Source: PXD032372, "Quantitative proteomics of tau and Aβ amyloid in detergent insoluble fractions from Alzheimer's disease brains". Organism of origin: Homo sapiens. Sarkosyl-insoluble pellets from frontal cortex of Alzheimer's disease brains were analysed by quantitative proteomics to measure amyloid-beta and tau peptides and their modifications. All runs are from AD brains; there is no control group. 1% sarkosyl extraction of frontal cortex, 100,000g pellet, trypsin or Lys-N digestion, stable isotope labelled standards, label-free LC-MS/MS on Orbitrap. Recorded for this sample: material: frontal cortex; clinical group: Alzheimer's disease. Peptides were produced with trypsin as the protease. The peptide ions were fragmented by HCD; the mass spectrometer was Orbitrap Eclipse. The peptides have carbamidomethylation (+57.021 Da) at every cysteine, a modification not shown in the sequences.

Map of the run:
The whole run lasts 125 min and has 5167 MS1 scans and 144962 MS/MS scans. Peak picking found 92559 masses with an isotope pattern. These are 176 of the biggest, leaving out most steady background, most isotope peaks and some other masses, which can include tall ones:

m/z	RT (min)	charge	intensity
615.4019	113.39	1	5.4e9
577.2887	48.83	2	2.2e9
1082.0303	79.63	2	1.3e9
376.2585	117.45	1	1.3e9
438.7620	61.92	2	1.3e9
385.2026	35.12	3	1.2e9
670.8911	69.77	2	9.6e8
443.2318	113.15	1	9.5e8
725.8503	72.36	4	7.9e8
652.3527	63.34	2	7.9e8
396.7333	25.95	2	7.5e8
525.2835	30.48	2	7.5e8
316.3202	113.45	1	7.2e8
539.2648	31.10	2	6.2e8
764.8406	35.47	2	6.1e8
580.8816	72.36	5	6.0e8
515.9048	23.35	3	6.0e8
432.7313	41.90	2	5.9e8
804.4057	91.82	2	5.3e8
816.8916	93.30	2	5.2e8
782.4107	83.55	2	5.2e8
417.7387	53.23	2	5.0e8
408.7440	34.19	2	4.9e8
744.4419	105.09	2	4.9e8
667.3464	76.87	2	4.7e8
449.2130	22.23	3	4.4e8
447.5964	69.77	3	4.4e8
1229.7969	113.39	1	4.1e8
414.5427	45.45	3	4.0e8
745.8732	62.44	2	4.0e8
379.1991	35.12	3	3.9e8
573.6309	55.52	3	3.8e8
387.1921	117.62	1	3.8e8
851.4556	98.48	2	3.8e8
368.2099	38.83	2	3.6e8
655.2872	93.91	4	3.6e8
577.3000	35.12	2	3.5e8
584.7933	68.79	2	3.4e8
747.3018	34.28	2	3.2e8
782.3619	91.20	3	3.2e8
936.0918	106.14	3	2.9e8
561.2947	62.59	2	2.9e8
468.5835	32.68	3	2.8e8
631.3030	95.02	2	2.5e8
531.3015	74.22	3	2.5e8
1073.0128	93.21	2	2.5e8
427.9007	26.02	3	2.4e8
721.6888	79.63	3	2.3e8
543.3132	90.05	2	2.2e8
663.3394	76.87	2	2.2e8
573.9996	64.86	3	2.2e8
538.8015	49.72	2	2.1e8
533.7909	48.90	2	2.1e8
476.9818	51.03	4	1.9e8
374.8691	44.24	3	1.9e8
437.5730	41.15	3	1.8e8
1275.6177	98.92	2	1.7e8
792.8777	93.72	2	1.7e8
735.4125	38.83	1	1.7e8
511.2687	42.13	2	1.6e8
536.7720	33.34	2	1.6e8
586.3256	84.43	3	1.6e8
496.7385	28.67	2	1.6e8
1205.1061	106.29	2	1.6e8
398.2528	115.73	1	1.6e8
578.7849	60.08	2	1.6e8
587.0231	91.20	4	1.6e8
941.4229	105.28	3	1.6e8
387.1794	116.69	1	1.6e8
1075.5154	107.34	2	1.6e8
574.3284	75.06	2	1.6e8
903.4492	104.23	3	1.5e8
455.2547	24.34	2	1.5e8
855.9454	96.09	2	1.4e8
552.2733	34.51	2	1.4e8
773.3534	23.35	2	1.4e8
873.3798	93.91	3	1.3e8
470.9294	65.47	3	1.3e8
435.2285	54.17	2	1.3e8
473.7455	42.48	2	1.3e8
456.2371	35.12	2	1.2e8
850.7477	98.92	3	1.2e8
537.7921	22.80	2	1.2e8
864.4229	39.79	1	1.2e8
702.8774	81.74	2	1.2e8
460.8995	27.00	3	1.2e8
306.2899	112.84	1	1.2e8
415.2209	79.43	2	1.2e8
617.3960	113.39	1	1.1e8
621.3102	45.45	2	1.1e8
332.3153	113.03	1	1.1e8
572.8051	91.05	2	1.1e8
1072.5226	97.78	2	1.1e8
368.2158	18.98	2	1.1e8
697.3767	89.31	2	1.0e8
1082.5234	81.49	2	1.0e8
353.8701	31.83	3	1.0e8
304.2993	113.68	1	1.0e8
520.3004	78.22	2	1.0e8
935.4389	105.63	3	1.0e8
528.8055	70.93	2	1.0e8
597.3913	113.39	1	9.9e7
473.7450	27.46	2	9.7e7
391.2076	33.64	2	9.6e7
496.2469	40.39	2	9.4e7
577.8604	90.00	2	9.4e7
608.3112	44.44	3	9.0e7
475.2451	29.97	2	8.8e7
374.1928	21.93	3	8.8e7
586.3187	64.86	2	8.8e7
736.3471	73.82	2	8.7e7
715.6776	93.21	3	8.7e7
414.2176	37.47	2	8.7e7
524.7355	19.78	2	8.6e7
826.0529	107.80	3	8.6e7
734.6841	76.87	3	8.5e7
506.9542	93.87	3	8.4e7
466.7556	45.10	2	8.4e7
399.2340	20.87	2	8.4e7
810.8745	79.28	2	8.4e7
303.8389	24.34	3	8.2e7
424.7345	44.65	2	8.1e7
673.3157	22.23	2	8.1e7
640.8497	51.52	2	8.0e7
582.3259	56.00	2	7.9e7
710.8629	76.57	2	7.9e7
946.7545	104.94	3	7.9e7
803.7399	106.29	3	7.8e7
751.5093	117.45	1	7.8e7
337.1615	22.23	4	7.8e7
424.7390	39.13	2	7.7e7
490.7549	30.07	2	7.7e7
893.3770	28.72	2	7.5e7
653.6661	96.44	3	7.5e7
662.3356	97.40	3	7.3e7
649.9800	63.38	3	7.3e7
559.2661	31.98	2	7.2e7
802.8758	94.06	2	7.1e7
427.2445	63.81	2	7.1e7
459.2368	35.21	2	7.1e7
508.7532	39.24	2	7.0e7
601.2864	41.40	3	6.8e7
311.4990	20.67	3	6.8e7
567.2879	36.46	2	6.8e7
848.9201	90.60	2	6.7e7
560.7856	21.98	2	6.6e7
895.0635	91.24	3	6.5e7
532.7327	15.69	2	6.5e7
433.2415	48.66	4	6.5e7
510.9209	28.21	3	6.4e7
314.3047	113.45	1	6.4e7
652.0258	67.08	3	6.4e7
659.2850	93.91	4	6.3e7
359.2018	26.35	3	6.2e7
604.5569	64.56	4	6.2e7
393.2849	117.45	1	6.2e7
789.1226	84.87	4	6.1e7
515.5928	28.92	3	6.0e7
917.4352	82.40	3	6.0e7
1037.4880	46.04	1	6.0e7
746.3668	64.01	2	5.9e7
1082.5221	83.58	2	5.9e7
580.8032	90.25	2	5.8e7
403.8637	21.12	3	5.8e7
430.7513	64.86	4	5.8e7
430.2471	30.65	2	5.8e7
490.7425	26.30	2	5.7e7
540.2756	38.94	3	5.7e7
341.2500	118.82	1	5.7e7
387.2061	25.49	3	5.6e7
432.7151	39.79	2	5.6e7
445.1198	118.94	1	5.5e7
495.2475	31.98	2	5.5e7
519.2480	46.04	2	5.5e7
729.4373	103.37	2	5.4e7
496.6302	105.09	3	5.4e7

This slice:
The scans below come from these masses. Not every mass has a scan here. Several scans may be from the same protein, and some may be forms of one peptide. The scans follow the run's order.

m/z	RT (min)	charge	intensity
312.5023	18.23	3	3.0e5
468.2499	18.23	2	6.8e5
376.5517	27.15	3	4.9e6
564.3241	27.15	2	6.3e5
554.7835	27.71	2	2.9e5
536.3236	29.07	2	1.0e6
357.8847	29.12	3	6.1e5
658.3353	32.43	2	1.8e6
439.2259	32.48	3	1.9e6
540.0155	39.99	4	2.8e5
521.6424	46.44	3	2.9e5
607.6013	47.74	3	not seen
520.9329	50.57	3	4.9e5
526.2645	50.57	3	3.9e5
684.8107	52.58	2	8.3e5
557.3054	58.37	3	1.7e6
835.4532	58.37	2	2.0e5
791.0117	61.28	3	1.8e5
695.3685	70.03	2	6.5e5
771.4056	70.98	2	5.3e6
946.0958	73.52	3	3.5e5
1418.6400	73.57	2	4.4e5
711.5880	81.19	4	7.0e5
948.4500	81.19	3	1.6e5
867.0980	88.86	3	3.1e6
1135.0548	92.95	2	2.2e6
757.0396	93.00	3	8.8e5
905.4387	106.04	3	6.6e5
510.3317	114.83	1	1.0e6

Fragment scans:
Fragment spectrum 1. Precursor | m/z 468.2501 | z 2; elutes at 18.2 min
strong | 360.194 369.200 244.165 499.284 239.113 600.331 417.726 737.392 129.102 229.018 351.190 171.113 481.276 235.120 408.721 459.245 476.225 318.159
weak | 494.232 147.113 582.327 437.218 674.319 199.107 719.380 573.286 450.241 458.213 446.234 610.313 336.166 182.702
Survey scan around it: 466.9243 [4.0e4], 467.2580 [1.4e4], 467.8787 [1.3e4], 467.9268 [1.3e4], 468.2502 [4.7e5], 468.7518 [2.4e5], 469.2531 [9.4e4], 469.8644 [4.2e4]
Annotated peaks:
y1-H2O	129.102
y1	147.113
a2	171.113
b2	199.107
int PH	235.120
int HT	239.113
y2	244.165
b3-H2O	318.159
b3	336.166
y7-H2O^2	360.194
y7^2	369.200
y8-H2O^2	408.721
y8^2	417.726
b4	437.218
precursor-H2O^2	459.245
y5-H2O	481.276
y5	499.284
y6-H2O	582.327
y6	600.331
b7-H2O	674.319
y7-H2O	719.380
y7	737.392
Sequences that fit:
1) TPHTPGTPK, probability 0.99

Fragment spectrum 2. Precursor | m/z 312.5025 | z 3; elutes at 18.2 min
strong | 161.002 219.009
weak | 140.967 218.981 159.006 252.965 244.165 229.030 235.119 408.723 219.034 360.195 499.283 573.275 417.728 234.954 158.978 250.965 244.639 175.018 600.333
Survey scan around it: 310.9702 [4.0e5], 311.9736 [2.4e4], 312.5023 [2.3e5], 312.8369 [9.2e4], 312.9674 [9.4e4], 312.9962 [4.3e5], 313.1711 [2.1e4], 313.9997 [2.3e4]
Same neutral mass as scan 1, at another charge and at about the same time. The peaks in common include scan 1's y2, y5, y6 and y8^2.
Annotated peaks:
y2	244.165
y7-H2O^2	360.195
y8-H2O^2	408.723
y8^2	417.728
y5	499.283
b6-H2O	573.275
y6	600.333
Sequences that fit:
1) TPHTPGTPK, probability 0.90

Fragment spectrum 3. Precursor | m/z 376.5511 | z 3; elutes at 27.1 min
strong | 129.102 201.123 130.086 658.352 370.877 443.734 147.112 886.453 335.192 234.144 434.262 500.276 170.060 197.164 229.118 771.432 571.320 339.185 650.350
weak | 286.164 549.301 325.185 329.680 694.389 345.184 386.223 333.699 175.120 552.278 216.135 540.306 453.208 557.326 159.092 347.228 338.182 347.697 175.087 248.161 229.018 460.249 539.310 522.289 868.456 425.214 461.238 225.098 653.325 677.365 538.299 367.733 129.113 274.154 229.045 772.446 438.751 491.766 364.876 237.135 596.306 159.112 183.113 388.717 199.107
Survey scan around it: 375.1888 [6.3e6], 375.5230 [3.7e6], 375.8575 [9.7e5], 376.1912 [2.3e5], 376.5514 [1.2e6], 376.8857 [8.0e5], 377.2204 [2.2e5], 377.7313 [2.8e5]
Annotated peaks:
y1-H2O	129.102
y1-NH3	130.086
y1	147.112
y3-H2O^2	159.092
int LS-H2O	183.113
int LS	201.123
y2-H2O	216.135
int SH	225.098
int ID	229.118
y2	234.144
int HV	237.135
y5^2	286.164
y6^2	329.680
y3	335.192
int LSH	338.182
b6-NH3^2	339.185
b6^2	347.697
precursor-NH3^3	370.877
y7^2	386.223
b7-NH3^2	388.717
int SHVT	425.214
y4	434.262
b8-H2O^2	438.751
y8^2	443.734
int DLSH	453.208
y9-NH3^2	491.766
y9^2	500.276
b5-H2O	539.310
b5-NH3	540.306
b5	557.326
y5	571.320
y6	658.352
b6-NH3	677.365
b6	694.389
y7	771.432
y8-H2O	868.456
y8	886.453
Sequences that fit:
1) KIDLSHVTSK, probability 0.99

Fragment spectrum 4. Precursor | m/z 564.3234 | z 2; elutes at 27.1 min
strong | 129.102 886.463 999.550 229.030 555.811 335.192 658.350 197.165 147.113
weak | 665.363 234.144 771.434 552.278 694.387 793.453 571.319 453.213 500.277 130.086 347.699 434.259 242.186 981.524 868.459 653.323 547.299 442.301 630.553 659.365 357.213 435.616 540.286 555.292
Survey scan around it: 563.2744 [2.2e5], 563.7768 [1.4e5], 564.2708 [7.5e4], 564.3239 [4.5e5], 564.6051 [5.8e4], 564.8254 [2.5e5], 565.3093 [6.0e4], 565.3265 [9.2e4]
The same neutral mass as scan 3, in a different charge state and at about the same time. Recurring here: scan 3's y2, y3, y4, y5, y6, y7, y8 and y9^2.
Annotated peaks:
y1-H2O	129.102
y1-NH3	130.086
y1	147.113
y2	234.144
b2	242.186
y3	335.192
b6^2	347.699
b3	357.213
y4	434.259
y9^2	500.277
precursor-NH3^2	555.811
y5	571.319
y6	658.350
b6	694.387
y7	771.434
b7	793.453
y8-H2O	868.459
y8	886.463
b9	981.524
y9	999.550
Sequences that fit:
1) KIDLSHVTSK, probability 0.99

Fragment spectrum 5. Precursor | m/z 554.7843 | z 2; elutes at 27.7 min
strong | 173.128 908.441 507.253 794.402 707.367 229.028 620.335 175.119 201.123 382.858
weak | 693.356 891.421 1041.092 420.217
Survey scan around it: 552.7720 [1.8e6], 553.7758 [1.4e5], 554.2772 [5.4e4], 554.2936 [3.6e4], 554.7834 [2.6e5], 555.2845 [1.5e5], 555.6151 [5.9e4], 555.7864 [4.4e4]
Annotated peaks:
a2	173.128
y1	175.119
b2	201.123
y4	420.217
y5	507.253
y6	620.335
y7	707.367
y8	794.402
y9-NH3	891.421
y9	908.441
Sequences that fit:
1) SLNSSISSSAR, probability 0.99

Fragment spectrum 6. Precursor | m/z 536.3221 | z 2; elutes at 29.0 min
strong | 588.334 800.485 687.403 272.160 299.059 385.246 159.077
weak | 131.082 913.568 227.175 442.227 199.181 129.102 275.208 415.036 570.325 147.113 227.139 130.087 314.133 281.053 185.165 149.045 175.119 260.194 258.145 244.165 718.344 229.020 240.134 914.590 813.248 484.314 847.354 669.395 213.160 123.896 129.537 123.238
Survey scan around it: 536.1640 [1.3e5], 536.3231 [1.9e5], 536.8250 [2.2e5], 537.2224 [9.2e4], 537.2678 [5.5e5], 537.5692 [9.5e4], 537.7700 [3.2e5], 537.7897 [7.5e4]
Annotated peaks:
y1-H2O	129.102
y1-NH3	130.087
a2	131.082
y1	147.113
b2	159.077
int LV-CO	185.165
int IL-CO	199.181
int LV	213.160
int IL	227.175
int EK-H2O	240.134
a3	244.165
int EK	258.145
b3	272.160
y2	275.208
int PSE	314.133
b4	385.246
int PSEK	442.227
b5	484.314
y5-H2O	570.325
y5	588.334
y6-H2O	669.395
y6	687.403
y7	800.485
y8	913.568
Sequences that fit:
1) SAILVPSEKK, probability 0.99

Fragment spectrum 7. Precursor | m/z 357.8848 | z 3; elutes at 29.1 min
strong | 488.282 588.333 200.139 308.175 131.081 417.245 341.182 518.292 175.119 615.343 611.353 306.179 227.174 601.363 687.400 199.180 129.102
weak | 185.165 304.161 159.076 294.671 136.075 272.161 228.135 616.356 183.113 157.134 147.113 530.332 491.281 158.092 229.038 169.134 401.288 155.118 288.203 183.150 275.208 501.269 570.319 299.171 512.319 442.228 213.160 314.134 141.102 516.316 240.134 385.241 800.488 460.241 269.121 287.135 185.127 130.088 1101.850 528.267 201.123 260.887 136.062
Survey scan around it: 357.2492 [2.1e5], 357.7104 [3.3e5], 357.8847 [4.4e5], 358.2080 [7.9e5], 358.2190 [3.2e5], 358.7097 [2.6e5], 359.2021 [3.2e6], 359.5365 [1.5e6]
The same neutral mass as scan 6, at another charge and at about the same time. Shared peaks include that scan's b2, b3, b4, y1, y2, y5, y6 and y7.
Annotated peaks:
y1-H2O	129.102
y1-NH3	130.088
a2	131.081
y1	147.113
b2	159.076
b3	272.161
y2	275.208
y5^2	294.671
int PSE	314.134
b4	385.241
int PSEK	442.228
y4	491.281
y5-H2O	570.319
y5	588.333
y6	687.400
y7	800.488
Sequences that fit:
1) SAILVPSEKK, probability 0.99

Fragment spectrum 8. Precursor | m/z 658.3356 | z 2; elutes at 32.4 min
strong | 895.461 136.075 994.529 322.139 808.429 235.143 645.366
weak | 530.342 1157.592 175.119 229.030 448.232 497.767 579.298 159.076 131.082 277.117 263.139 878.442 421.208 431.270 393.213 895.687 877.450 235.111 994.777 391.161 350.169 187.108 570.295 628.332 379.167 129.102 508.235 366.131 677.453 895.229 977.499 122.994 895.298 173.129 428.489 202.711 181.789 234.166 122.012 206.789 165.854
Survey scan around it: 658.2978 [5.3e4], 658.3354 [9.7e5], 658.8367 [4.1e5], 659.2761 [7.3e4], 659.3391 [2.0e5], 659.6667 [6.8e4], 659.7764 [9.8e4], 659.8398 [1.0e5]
Annotated peaks:
a2	131.082
immonium Y	136.075
b2	159.076
y1	175.119
int VS	187.108
int YV-CO	235.143
int YV	263.139
b3	322.139
int YVS	350.169
int SYD	366.131
a4	393.213
b4	421.208
y3	431.270
y7^2	448.232
y8^2	497.767
b5	508.235
y4	530.342
y9-H2O^2	570.295
y9^2	579.298
y5-NH3	628.332
y5	645.366
y6	808.429
y7-H2O	877.450
y7-NH3	878.442
y7	895.461
y8-NH3	977.499
y8	994.529
y9	1157.592
Sequences that fit:
1) SAYVSYDVQKR, probability 0.99

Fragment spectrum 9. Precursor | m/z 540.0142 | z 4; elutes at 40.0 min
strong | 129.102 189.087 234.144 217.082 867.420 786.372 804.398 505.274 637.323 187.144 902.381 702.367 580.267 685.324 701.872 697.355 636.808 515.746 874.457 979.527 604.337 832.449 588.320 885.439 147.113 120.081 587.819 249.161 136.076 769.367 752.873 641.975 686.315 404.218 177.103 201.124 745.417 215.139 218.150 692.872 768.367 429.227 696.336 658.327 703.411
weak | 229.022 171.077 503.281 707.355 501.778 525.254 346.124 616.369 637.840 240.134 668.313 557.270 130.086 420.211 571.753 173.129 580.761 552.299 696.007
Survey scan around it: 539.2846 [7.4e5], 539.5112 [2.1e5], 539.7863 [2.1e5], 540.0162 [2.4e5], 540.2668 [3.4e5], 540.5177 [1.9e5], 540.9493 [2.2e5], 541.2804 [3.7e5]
Annotated peaks:
y1-H2O	129.102
y1-NH3	130.086
y1	147.113
y2	234.144
y4	420.211
y9^2	515.746
b5-H2O	552.299
y5	557.270
y10-NH3^2	571.753
y10^2	580.267
y11^2	636.808
b17^3	641.975
b6	685.324
y6	686.315
y18^3	696.007
y18^3+i	696.336
b7-H2O	768.367
b7	786.372
b8-H2O	867.420
b8	885.439
y8	902.381
Sequences that fit:
1) ANDRLDTVLEKSEEHADSK, probability 0.99
Probable co-eluting peptide: SEEVATKEELVADAK/3 at m/z 540.28, with b2 217.082, y2 218.150, b3 346.124, y4 404.218, y5 503.281, y6 616.369, y8 874.457

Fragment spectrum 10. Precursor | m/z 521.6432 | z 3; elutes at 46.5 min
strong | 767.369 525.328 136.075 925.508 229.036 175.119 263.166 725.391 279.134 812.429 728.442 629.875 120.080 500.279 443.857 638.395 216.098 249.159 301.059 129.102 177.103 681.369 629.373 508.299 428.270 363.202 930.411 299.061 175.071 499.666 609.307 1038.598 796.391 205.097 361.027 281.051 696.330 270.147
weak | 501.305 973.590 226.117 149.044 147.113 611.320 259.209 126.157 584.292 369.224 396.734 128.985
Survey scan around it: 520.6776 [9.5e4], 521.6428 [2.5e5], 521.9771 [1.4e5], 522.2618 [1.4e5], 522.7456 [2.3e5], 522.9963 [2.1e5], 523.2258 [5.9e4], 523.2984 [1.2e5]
Annotated peaks:
b2	175.071
y1	175.119
y4^2	263.166
b3-H2O	270.147
b7^2	363.202
y3	428.270
y4-NH3	508.299
y4	525.328
y11-H2O^2	629.373
y11-NH3^2	629.875
y11^2	638.395
b7	725.391
b8	812.429
b9	925.508
b10	1038.598
Sequences that fit:
1) SSLPRPSSILPPRR, probability 0.99

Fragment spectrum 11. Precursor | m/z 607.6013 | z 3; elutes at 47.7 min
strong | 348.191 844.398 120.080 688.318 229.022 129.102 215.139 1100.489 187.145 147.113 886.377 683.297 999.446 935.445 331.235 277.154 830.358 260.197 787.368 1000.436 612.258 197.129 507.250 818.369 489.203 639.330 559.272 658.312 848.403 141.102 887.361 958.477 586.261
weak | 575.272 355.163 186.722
Annotated peaks:
immonium F	120.080
y1-H2O	129.102
a2	141.102
y1	147.113
int PQE	355.163
y5	559.272
b6	612.258
b7	683.297
y6	688.318
y7	787.368
b8	830.358
y8	844.398
Sequences that fit:
1) APQEADAFM(ox)GVESGHMK, probability 0.99

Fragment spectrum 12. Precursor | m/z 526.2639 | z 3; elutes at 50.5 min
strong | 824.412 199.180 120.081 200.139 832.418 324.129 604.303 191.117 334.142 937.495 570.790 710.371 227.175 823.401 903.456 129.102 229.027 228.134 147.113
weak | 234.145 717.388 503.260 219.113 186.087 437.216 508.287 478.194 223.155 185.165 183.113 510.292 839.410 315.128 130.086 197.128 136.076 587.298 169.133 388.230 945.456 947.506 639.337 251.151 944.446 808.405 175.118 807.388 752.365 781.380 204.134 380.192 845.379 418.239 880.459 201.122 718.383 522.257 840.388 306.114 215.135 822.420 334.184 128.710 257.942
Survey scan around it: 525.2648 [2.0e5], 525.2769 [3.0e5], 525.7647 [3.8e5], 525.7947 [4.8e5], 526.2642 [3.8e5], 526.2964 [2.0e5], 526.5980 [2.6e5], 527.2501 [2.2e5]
Annotated peaks:
y1-H2O	129.102
y1-NH3	130.086
y1	147.113
y2	204.134
b4^2	219.113
b3-H2O	306.114
b3	324.129
y3-NH3	334.142
b4	437.216
y9^2	522.257
y10^2	570.790
y5	587.298
y7-CH4SO	781.380
y7	845.379
y8	944.446
y8+i	945.456
Sequences that fit:
1) DAHIPVVEEHVM(ox)GK, probability 0.99
Probable co-eluting peptide: FADLTDAAAR/2 at m/z 525.76, with y1 175.118, y4 388.230, y5 503.260, y6 604.303, y7 717.388, y8 832.418, y9 903.456

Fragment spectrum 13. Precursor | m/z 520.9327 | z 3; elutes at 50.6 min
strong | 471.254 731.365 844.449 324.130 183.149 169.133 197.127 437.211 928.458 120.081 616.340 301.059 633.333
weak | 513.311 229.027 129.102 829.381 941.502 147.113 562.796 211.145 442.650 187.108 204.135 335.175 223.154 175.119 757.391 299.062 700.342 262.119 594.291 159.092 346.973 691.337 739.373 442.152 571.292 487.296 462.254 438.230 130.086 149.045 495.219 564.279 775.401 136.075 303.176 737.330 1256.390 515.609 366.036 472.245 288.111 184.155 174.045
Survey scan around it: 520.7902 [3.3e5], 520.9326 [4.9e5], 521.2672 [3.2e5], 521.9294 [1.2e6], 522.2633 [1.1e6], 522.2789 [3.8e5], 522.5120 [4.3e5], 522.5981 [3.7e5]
Compared with scan 12, the neutral mass is about 15.99 Da lighter. Shared peaks include scan 12's b3, b4, y1 and y2. Moved by the same mass, divided by the ion's charge: that scan's y5 to 571.292, y7 to 829.381, y8 to 928.458, y10^2 to 562.796.
Annotated peaks:
y1-H2O	129.102
y1-NH3	130.086
y1	147.113
y2-NH3	187.108
y2	204.135
b3	324.130
y3	335.175
b4	437.211
int VEEH	495.219
y10^2	562.796
b10^2	564.279
y5	571.292
b6	633.333
int PVVEEH	691.337
y6	700.342
y7	829.381
y8	928.458
Sequences that fit:
1) DAHIPVVEEHVMGK, probability 0.99

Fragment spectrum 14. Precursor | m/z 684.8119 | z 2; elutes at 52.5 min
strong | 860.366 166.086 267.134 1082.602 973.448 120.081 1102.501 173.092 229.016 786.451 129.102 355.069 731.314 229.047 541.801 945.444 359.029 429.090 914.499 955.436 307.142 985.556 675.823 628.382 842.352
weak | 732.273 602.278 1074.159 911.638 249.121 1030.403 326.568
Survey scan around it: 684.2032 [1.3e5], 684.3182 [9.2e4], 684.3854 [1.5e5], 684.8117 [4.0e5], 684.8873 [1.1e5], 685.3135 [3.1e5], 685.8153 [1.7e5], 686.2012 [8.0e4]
Annotated peaks:
immonium F	120.081
y1	166.086
y2-H2O	249.121
y2	267.134
b11^2	602.278
b7	731.314
b8-H2O	842.352
b8	860.366
b9-H2O	955.436
b9	973.448
b10	1102.501
Sequences that fit:
1) KTEEAGDEIETF, probability 0.90

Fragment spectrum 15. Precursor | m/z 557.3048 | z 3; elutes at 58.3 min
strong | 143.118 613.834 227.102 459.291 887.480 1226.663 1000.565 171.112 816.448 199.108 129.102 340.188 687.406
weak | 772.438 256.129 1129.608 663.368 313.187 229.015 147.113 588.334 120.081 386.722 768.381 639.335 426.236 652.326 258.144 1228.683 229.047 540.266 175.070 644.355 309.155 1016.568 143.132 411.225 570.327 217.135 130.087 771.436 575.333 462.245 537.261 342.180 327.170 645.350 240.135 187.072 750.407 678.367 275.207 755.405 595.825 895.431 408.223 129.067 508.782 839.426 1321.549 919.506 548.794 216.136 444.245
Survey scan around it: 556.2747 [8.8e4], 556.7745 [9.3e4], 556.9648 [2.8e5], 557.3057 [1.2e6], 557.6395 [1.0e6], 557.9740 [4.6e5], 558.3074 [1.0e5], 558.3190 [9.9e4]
Annotated peaks:
y1-H2O	129.102
y1-NH3	130.087
a2	143.118
y1	147.113
b2	171.112
int SS	175.070
int PE-CO	199.108
int SK	216.136
int PE	227.102
b3-H2O	240.135
b3	258.144
y2	275.207
int PSK	313.187
b4-H2O	327.170
int PEI	340.188
int PEIA	411.225
b5-H2O	426.236
b5	444.245
y4	459.291
int PEIAE	540.266
y5-H2O	570.327
y5	588.334
y11^2	613.834
int PEIAEV	639.335
b7-H2O	652.326
y12^2	663.368
y6	687.406
y14^2	750.407
y7	816.448
y8	887.480
y9	1000.565
y10	1129.608
y11	1226.663
Sequences that fit:
1) GLSSVPEIAEVEPSKK, probability 0.99

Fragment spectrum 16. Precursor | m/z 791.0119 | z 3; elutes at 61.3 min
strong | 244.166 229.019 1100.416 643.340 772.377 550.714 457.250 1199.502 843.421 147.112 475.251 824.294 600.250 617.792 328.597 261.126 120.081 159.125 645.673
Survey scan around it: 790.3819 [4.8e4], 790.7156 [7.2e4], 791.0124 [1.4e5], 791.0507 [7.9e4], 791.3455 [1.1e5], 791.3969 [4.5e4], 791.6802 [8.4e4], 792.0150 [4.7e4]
Annotated peaks:
immonium F	120.081
y1	147.112
y2	244.166
b9^2	550.714
b10^2	600.250
y6	643.340
y7	772.377
b7	824.294
y8	843.421
b9	1100.416
b10	1199.502
Sequences that fit:
1) SPHDEEEFEVEEAAEAQAEPK, probability 0.90

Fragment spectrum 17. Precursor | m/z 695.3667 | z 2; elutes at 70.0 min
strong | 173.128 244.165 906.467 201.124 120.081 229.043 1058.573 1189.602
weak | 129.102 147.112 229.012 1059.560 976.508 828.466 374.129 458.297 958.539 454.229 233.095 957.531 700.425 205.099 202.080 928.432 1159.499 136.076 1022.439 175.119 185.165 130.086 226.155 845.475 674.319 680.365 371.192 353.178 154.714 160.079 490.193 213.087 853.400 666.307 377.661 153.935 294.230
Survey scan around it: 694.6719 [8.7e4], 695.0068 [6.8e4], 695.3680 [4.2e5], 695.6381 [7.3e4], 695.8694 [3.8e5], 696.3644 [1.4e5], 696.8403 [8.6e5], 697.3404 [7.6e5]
Annotated peaks:
y1-H2O	129.102
y1-NH3	130.086
y1	147.112
a2	173.128
b2	201.124
int MT-CO	205.099
y2-H2O	226.155
int MT	233.095
y2	244.165
int EQL	371.192
y4	458.297
int MTEQ	490.193
y6	700.425
y8	957.531
y8+i	958.539
y9	1058.573
y10	1189.602
Sequences that fit:
1) SIMTEQLETIPK, probability 0.99

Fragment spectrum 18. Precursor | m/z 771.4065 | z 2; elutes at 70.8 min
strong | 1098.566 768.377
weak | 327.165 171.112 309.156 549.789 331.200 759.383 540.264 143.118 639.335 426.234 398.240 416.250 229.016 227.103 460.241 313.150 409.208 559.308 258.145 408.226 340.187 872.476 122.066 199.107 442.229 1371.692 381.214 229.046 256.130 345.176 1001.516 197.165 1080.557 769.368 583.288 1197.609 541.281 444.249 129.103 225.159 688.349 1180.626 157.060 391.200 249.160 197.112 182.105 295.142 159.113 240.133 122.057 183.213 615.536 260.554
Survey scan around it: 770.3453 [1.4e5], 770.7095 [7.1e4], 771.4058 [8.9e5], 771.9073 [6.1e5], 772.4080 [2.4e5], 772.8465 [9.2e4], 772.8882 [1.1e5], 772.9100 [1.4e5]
Relative to scan 15, the neutral mass is about 128.09 Da lighter. Shared peaks include that scan's b2, b3 and b5. Moved by the same mass: scan 15's y4 to 331.200 (y3 here), y5 to 460.241 (y4 here), y6 to 559.308 (y5 here), y7 to 688.349 (y6 here), y8 to 759.383 (y7 here).
Annotated peaks:
y1-H2O	129.103
a2	143.118
b2	171.112
int PE-CO	199.107
int PE	227.103
b3-H2O	240.133
b3	258.145
b4-H2O	327.165
y3	331.200
int PEI	340.187
b4	345.176
a5	416.250
b5-H2O	426.234
y4-H2O	442.229
b5	444.249
y4	460.241
int PEIAE	540.264
y10-NH3^2	541.281
y10^2	549.789
y5	559.308
int PEIAEV	639.335
y6	688.349
y7	759.383
y8	872.476
y9	1001.516
y10-H2O	1080.557
y10	1098.566
y11-NH3	1180.626
y13	1371.692
Sequences that fit:
1) GLSSVPEIAEVEPSK, probability 0.99

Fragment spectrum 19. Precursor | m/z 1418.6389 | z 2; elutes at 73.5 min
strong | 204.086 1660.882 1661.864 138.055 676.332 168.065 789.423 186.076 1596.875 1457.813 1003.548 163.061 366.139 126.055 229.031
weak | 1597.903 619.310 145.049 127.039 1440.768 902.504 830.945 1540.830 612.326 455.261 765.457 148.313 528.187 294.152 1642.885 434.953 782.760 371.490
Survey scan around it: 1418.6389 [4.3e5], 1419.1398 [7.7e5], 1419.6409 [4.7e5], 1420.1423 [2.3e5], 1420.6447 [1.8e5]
Annotated peaks:
oxonium HexNAc fragment	138.055
oxonium HexNAc-2H2O	168.065
oxonium HexNAc-H2O	186.076
oxonium HexNAc	204.086
oxonium HexHexNAc	366.139
b4	455.261
oxonium Hex2HexNAc	528.187
y5	619.310
y6	676.332
b7-NH3	765.457
y7	789.423
Y1^2	830.945
y8	902.504
y9	1003.548
Y0	1457.813
Y1	1660.882
Sequences that fit:
1) LNN(HexNAc2Hex6)ITIIGPLDM(ox)K, probability 0.90

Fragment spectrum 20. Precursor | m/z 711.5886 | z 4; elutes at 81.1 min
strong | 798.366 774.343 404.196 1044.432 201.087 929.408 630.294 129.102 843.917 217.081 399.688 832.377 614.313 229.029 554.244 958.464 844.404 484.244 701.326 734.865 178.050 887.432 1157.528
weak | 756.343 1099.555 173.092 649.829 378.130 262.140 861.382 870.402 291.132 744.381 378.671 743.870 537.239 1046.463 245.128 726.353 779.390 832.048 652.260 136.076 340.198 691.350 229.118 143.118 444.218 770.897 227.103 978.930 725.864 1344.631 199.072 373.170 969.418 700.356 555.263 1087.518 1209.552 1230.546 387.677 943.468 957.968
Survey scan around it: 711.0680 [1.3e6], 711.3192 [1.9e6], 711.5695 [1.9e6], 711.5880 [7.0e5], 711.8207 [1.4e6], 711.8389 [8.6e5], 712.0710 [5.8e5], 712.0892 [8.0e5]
Annotated peaks:
y1-H2O	129.102
immonium Y	136.076
y2	262.140
y3-H2O	373.170
y6^2	399.688
y4	554.244
b12^2	614.313
b13^2	649.829
int PFYED	652.260
b14-H2O^2	691.350
b14^2	700.356
b15-H2O^2	734.865
b15^2	743.870
b16^2	779.390
y6	798.366
b17^2	843.917
y7	929.408
b8	943.468
b19^2	957.968
y8	1044.432
b10	1099.555
y9	1157.528
Sequences that fit:
1) VDDKDKIEGVGAATSAELDMPFYEDK, probability 0.99

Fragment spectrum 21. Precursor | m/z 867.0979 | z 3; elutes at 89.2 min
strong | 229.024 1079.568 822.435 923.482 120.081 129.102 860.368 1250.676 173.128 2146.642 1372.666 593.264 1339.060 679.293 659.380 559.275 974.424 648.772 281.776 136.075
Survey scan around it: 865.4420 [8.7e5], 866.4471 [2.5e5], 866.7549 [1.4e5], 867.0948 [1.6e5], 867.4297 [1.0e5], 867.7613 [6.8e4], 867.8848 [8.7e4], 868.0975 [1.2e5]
Annotated peaks:
immonium F	120.081
y1-H2O	129.102
immonium Y	136.075
b5	559.275
b11-H2O^2	593.264
y6	659.380
y7	822.435
b8	860.368
y8	923.482
y10	1079.568
Sequences that fit:
1) KTEEAGDEIETFGLGVTYEQALAK, probability 0.90

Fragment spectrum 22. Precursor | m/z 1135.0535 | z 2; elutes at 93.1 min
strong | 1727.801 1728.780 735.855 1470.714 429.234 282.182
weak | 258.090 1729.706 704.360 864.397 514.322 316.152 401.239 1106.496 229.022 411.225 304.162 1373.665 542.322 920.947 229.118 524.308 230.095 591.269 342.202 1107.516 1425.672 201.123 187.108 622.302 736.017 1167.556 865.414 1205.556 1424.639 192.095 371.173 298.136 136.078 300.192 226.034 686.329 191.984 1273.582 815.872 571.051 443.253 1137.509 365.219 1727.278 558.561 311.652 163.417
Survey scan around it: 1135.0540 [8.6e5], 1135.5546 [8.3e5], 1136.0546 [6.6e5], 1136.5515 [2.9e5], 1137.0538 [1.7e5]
Annotated peaks:
int SV	187.108
b2	201.123
int VE	229.118
int PC-CO	230.095
int PC	258.090
b3-H2O	282.182
b3	300.192
y2	304.162
int SVE	316.152
int VEI	342.202
int PPAV	365.219
int IPC	371.173
a4	401.239
b4-H2O	411.225
b4	429.234
a5	514.322
b5-H2O	524.308
b5	542.322
y5	591.269
int PCPPAV	622.302
y6	704.360
y14^2	735.855
y15^2	815.872
y16^2	864.397
y17^2	920.947
y10	1106.496
y11	1205.556
y13	1373.665
y14	1470.714
y16	1727.801
Sequences that fit:
1) LSVEIPCPPAVSEADLATDER, probability 0.99

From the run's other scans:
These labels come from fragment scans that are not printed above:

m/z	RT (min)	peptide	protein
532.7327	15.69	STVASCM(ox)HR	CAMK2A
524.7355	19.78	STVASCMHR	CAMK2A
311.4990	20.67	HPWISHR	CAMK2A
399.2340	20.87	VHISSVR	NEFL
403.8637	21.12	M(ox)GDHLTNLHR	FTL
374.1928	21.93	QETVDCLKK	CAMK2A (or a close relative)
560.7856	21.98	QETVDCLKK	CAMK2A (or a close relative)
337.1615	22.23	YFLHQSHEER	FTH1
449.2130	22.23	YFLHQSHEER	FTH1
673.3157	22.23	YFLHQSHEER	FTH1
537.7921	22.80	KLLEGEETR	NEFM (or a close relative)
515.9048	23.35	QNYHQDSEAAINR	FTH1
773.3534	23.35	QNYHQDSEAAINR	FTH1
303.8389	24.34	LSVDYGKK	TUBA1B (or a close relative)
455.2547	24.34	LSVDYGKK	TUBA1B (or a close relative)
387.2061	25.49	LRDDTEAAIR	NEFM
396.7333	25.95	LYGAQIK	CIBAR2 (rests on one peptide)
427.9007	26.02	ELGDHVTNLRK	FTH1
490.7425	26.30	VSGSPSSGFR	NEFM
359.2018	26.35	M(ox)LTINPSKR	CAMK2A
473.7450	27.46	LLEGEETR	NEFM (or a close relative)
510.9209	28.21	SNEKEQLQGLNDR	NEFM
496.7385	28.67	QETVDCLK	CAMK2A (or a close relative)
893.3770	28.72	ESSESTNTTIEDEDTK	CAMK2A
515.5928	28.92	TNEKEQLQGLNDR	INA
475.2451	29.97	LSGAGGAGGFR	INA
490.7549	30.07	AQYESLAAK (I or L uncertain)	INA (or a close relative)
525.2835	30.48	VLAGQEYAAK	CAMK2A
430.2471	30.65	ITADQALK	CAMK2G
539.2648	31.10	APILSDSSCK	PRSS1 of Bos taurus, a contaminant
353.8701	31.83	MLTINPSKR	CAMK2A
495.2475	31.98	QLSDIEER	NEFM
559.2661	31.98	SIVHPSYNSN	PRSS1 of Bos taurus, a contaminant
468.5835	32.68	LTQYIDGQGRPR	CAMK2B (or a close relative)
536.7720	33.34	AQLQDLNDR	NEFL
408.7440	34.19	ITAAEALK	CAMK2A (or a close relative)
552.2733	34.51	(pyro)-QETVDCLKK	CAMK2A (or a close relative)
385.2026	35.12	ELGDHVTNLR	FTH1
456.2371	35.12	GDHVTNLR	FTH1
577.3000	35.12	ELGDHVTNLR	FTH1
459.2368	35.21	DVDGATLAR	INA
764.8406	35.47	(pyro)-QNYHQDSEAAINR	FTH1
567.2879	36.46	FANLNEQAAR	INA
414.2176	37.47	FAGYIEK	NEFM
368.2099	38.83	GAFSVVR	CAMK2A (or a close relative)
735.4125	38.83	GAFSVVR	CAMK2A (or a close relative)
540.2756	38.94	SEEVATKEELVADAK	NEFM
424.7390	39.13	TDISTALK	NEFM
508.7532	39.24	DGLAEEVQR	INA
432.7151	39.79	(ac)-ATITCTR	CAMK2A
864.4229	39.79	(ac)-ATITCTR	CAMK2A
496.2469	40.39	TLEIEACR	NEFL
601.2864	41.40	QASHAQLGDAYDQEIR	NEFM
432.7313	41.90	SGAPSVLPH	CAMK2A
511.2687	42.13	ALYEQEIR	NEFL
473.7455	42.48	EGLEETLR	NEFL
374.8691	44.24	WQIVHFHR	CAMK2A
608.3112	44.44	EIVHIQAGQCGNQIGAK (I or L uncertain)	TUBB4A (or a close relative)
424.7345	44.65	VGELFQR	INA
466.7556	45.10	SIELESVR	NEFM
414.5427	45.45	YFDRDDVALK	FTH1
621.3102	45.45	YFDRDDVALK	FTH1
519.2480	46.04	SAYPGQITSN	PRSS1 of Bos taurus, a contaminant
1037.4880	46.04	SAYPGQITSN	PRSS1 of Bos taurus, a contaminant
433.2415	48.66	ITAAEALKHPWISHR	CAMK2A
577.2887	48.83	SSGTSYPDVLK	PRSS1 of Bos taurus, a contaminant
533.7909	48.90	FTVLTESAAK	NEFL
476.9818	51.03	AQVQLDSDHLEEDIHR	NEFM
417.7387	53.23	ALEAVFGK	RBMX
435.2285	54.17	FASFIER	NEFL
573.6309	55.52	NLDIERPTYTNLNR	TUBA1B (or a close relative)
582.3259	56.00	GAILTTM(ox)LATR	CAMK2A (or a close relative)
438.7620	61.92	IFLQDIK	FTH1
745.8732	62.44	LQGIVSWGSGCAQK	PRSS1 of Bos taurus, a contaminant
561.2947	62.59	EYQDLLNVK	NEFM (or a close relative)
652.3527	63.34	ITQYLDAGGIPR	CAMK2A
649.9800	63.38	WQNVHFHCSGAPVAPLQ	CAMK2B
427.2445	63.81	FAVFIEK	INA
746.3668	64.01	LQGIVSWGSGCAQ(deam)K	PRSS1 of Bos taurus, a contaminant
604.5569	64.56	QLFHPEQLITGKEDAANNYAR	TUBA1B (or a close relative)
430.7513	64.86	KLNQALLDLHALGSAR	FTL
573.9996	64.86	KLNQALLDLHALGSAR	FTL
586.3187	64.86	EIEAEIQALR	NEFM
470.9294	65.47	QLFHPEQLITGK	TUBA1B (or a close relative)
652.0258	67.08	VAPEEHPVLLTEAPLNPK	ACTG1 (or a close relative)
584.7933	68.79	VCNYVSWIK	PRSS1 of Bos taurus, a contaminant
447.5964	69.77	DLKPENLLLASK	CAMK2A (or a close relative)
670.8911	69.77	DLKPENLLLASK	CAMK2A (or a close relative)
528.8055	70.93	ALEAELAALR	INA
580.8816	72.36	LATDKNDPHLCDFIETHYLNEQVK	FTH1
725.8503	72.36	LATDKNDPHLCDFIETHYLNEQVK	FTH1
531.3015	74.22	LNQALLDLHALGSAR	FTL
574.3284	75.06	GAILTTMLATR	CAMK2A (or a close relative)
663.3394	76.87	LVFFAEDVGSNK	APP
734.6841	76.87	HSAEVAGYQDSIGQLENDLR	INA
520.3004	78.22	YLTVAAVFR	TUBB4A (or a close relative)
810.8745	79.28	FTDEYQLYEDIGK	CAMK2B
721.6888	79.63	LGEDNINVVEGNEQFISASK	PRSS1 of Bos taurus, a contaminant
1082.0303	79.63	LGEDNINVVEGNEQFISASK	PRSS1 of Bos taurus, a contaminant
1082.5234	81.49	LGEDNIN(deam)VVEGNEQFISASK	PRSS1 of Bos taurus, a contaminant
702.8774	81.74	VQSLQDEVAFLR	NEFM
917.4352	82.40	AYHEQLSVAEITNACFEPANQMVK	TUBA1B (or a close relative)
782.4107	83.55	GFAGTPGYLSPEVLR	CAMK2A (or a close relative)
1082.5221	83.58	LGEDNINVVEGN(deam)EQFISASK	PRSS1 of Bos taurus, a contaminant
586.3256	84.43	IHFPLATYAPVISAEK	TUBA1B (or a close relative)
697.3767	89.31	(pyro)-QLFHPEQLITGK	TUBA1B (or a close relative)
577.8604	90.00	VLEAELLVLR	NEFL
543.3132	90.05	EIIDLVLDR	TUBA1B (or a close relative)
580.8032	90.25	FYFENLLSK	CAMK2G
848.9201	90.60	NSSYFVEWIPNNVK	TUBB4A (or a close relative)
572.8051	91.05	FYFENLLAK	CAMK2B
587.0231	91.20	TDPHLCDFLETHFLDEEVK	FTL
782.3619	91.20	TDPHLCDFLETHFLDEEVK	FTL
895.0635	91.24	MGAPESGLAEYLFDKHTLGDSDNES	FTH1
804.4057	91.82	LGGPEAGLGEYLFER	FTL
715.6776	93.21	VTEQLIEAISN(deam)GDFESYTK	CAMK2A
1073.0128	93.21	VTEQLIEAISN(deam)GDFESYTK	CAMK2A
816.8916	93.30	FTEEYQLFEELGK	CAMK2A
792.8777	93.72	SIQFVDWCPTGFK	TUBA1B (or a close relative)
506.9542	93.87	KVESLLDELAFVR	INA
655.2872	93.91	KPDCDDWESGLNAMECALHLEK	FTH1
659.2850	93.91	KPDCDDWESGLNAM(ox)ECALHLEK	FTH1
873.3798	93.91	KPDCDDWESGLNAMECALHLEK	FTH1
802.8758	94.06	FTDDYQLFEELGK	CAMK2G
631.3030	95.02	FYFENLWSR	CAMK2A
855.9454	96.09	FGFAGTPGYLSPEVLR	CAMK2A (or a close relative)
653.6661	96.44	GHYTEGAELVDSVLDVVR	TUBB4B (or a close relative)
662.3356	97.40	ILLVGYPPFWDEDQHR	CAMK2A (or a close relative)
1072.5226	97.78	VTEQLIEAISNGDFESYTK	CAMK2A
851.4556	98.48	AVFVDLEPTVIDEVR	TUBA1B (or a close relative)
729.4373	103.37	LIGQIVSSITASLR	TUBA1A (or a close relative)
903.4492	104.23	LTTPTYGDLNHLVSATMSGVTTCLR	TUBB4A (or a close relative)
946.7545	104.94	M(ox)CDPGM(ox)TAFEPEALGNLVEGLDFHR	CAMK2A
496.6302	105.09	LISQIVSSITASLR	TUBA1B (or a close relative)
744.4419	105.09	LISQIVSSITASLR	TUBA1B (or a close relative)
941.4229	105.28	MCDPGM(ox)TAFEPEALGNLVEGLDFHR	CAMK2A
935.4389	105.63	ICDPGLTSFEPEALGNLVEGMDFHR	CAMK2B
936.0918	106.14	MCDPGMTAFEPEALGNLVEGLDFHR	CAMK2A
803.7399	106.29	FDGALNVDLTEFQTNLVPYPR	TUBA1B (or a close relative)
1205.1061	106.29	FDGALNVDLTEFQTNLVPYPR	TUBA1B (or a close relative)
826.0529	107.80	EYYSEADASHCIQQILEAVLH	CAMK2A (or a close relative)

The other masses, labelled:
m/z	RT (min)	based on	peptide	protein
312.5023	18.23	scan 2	TPHTPGTPK	MAP2
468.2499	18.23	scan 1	TPHTPGTPK	MAP2
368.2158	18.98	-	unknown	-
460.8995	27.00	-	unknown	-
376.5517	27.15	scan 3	KIDLSHVTSK	MAP2
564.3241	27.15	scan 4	KIDLSHVTSK	MAP2
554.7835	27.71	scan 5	SLNSSISSSAR	MAP2
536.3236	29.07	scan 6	SAILVPSEKK	MAP2
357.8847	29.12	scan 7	SAILVPSEKK	MAP2
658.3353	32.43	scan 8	SAYVSYDVQKR	TMEM106B
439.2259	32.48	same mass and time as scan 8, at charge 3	SAYVSYDVQKR	TMEM106B
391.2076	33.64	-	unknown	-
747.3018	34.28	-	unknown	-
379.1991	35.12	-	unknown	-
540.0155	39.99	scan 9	ANDRLDTVLEKSEEHADSK	MAP2
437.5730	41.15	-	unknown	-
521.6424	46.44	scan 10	SSLPRPSSILPPRR	MAP2
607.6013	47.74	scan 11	APQEADAFM(ox)GVESGHMK	MAP2
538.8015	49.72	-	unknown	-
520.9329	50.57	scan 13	DAHIPVVEEHVMGK	MAP2
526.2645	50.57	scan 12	DAHIPVVEEHVM(ox)GK	MAP2
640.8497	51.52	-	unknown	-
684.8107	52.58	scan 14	KTEEAGDEIETF	MAP2
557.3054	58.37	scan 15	GLSSVPEIAEVEPSKK	MAP2
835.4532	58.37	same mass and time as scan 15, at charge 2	GLSSVPEIAEVEPSKK	MAP2
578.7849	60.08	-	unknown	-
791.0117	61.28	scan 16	SPHDEEEFEVEEAAEAQAEPK	MAP2
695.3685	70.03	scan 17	SIMTEQLETIPK	MAP2
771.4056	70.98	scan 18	GLSSVPEIAEVEPSK	MAP2
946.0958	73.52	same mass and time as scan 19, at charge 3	LNN(HexNAc2Hex6)ITIIGPLDM(ox)K	TMEM106B
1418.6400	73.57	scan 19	LNN(HexNAc2Hex6)ITIIGPLDM(ox)K	TMEM106B
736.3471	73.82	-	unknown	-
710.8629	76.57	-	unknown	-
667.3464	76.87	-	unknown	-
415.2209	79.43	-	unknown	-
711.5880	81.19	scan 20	VDDKDKIEGVGAATSAELDMPFYEDK	MAP2
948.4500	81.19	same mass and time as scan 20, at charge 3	VDDKDKIEGVGAATSAELDMPFYEDK	MAP2
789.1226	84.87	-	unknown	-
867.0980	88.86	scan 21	KTEEAGDEIETFGLGVTYEQALAK	MAP2
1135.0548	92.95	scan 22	LSVEIPCPPAVSEADLATDER	MAP2
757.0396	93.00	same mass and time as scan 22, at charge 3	LSVEIPCPPAVSEADLATDER	MAP2
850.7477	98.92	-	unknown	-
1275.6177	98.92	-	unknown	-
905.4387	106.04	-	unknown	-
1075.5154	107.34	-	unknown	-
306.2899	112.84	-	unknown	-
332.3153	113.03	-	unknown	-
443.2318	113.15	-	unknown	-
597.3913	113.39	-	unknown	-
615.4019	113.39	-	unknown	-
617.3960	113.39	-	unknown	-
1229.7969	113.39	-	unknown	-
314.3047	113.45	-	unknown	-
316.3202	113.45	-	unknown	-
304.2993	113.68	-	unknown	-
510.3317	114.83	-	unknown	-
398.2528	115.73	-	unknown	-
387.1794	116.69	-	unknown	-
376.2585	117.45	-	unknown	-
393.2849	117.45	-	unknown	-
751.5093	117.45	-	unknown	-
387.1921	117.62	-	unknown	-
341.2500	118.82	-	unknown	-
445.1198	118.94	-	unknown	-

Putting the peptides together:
- Scans 1, 2, 3, 4, 5, 6, 7, 9, 10, 11, 12, 13, 14, 15, 16, 17, 18, 20, 21 and 22: 16 peptides of Microtubule-associated protein 2 (MAP2, P11137). These scans cover residues 393-406, 541-566, 956-974, 979-1002, 1018-1033, 1084-1100, 1169-1189, 1324-1344, 1398-1409, 1539-1552, 1564-1574, 1625-1643 and 1698-1707 of its 1827 residues.
- Scans 8 and 19: 2 peptides of Transmembrane protein 106B (TMEM106B, Q9NUM4). These scans cover residues 130-140 and 181-193 of its 274 residues.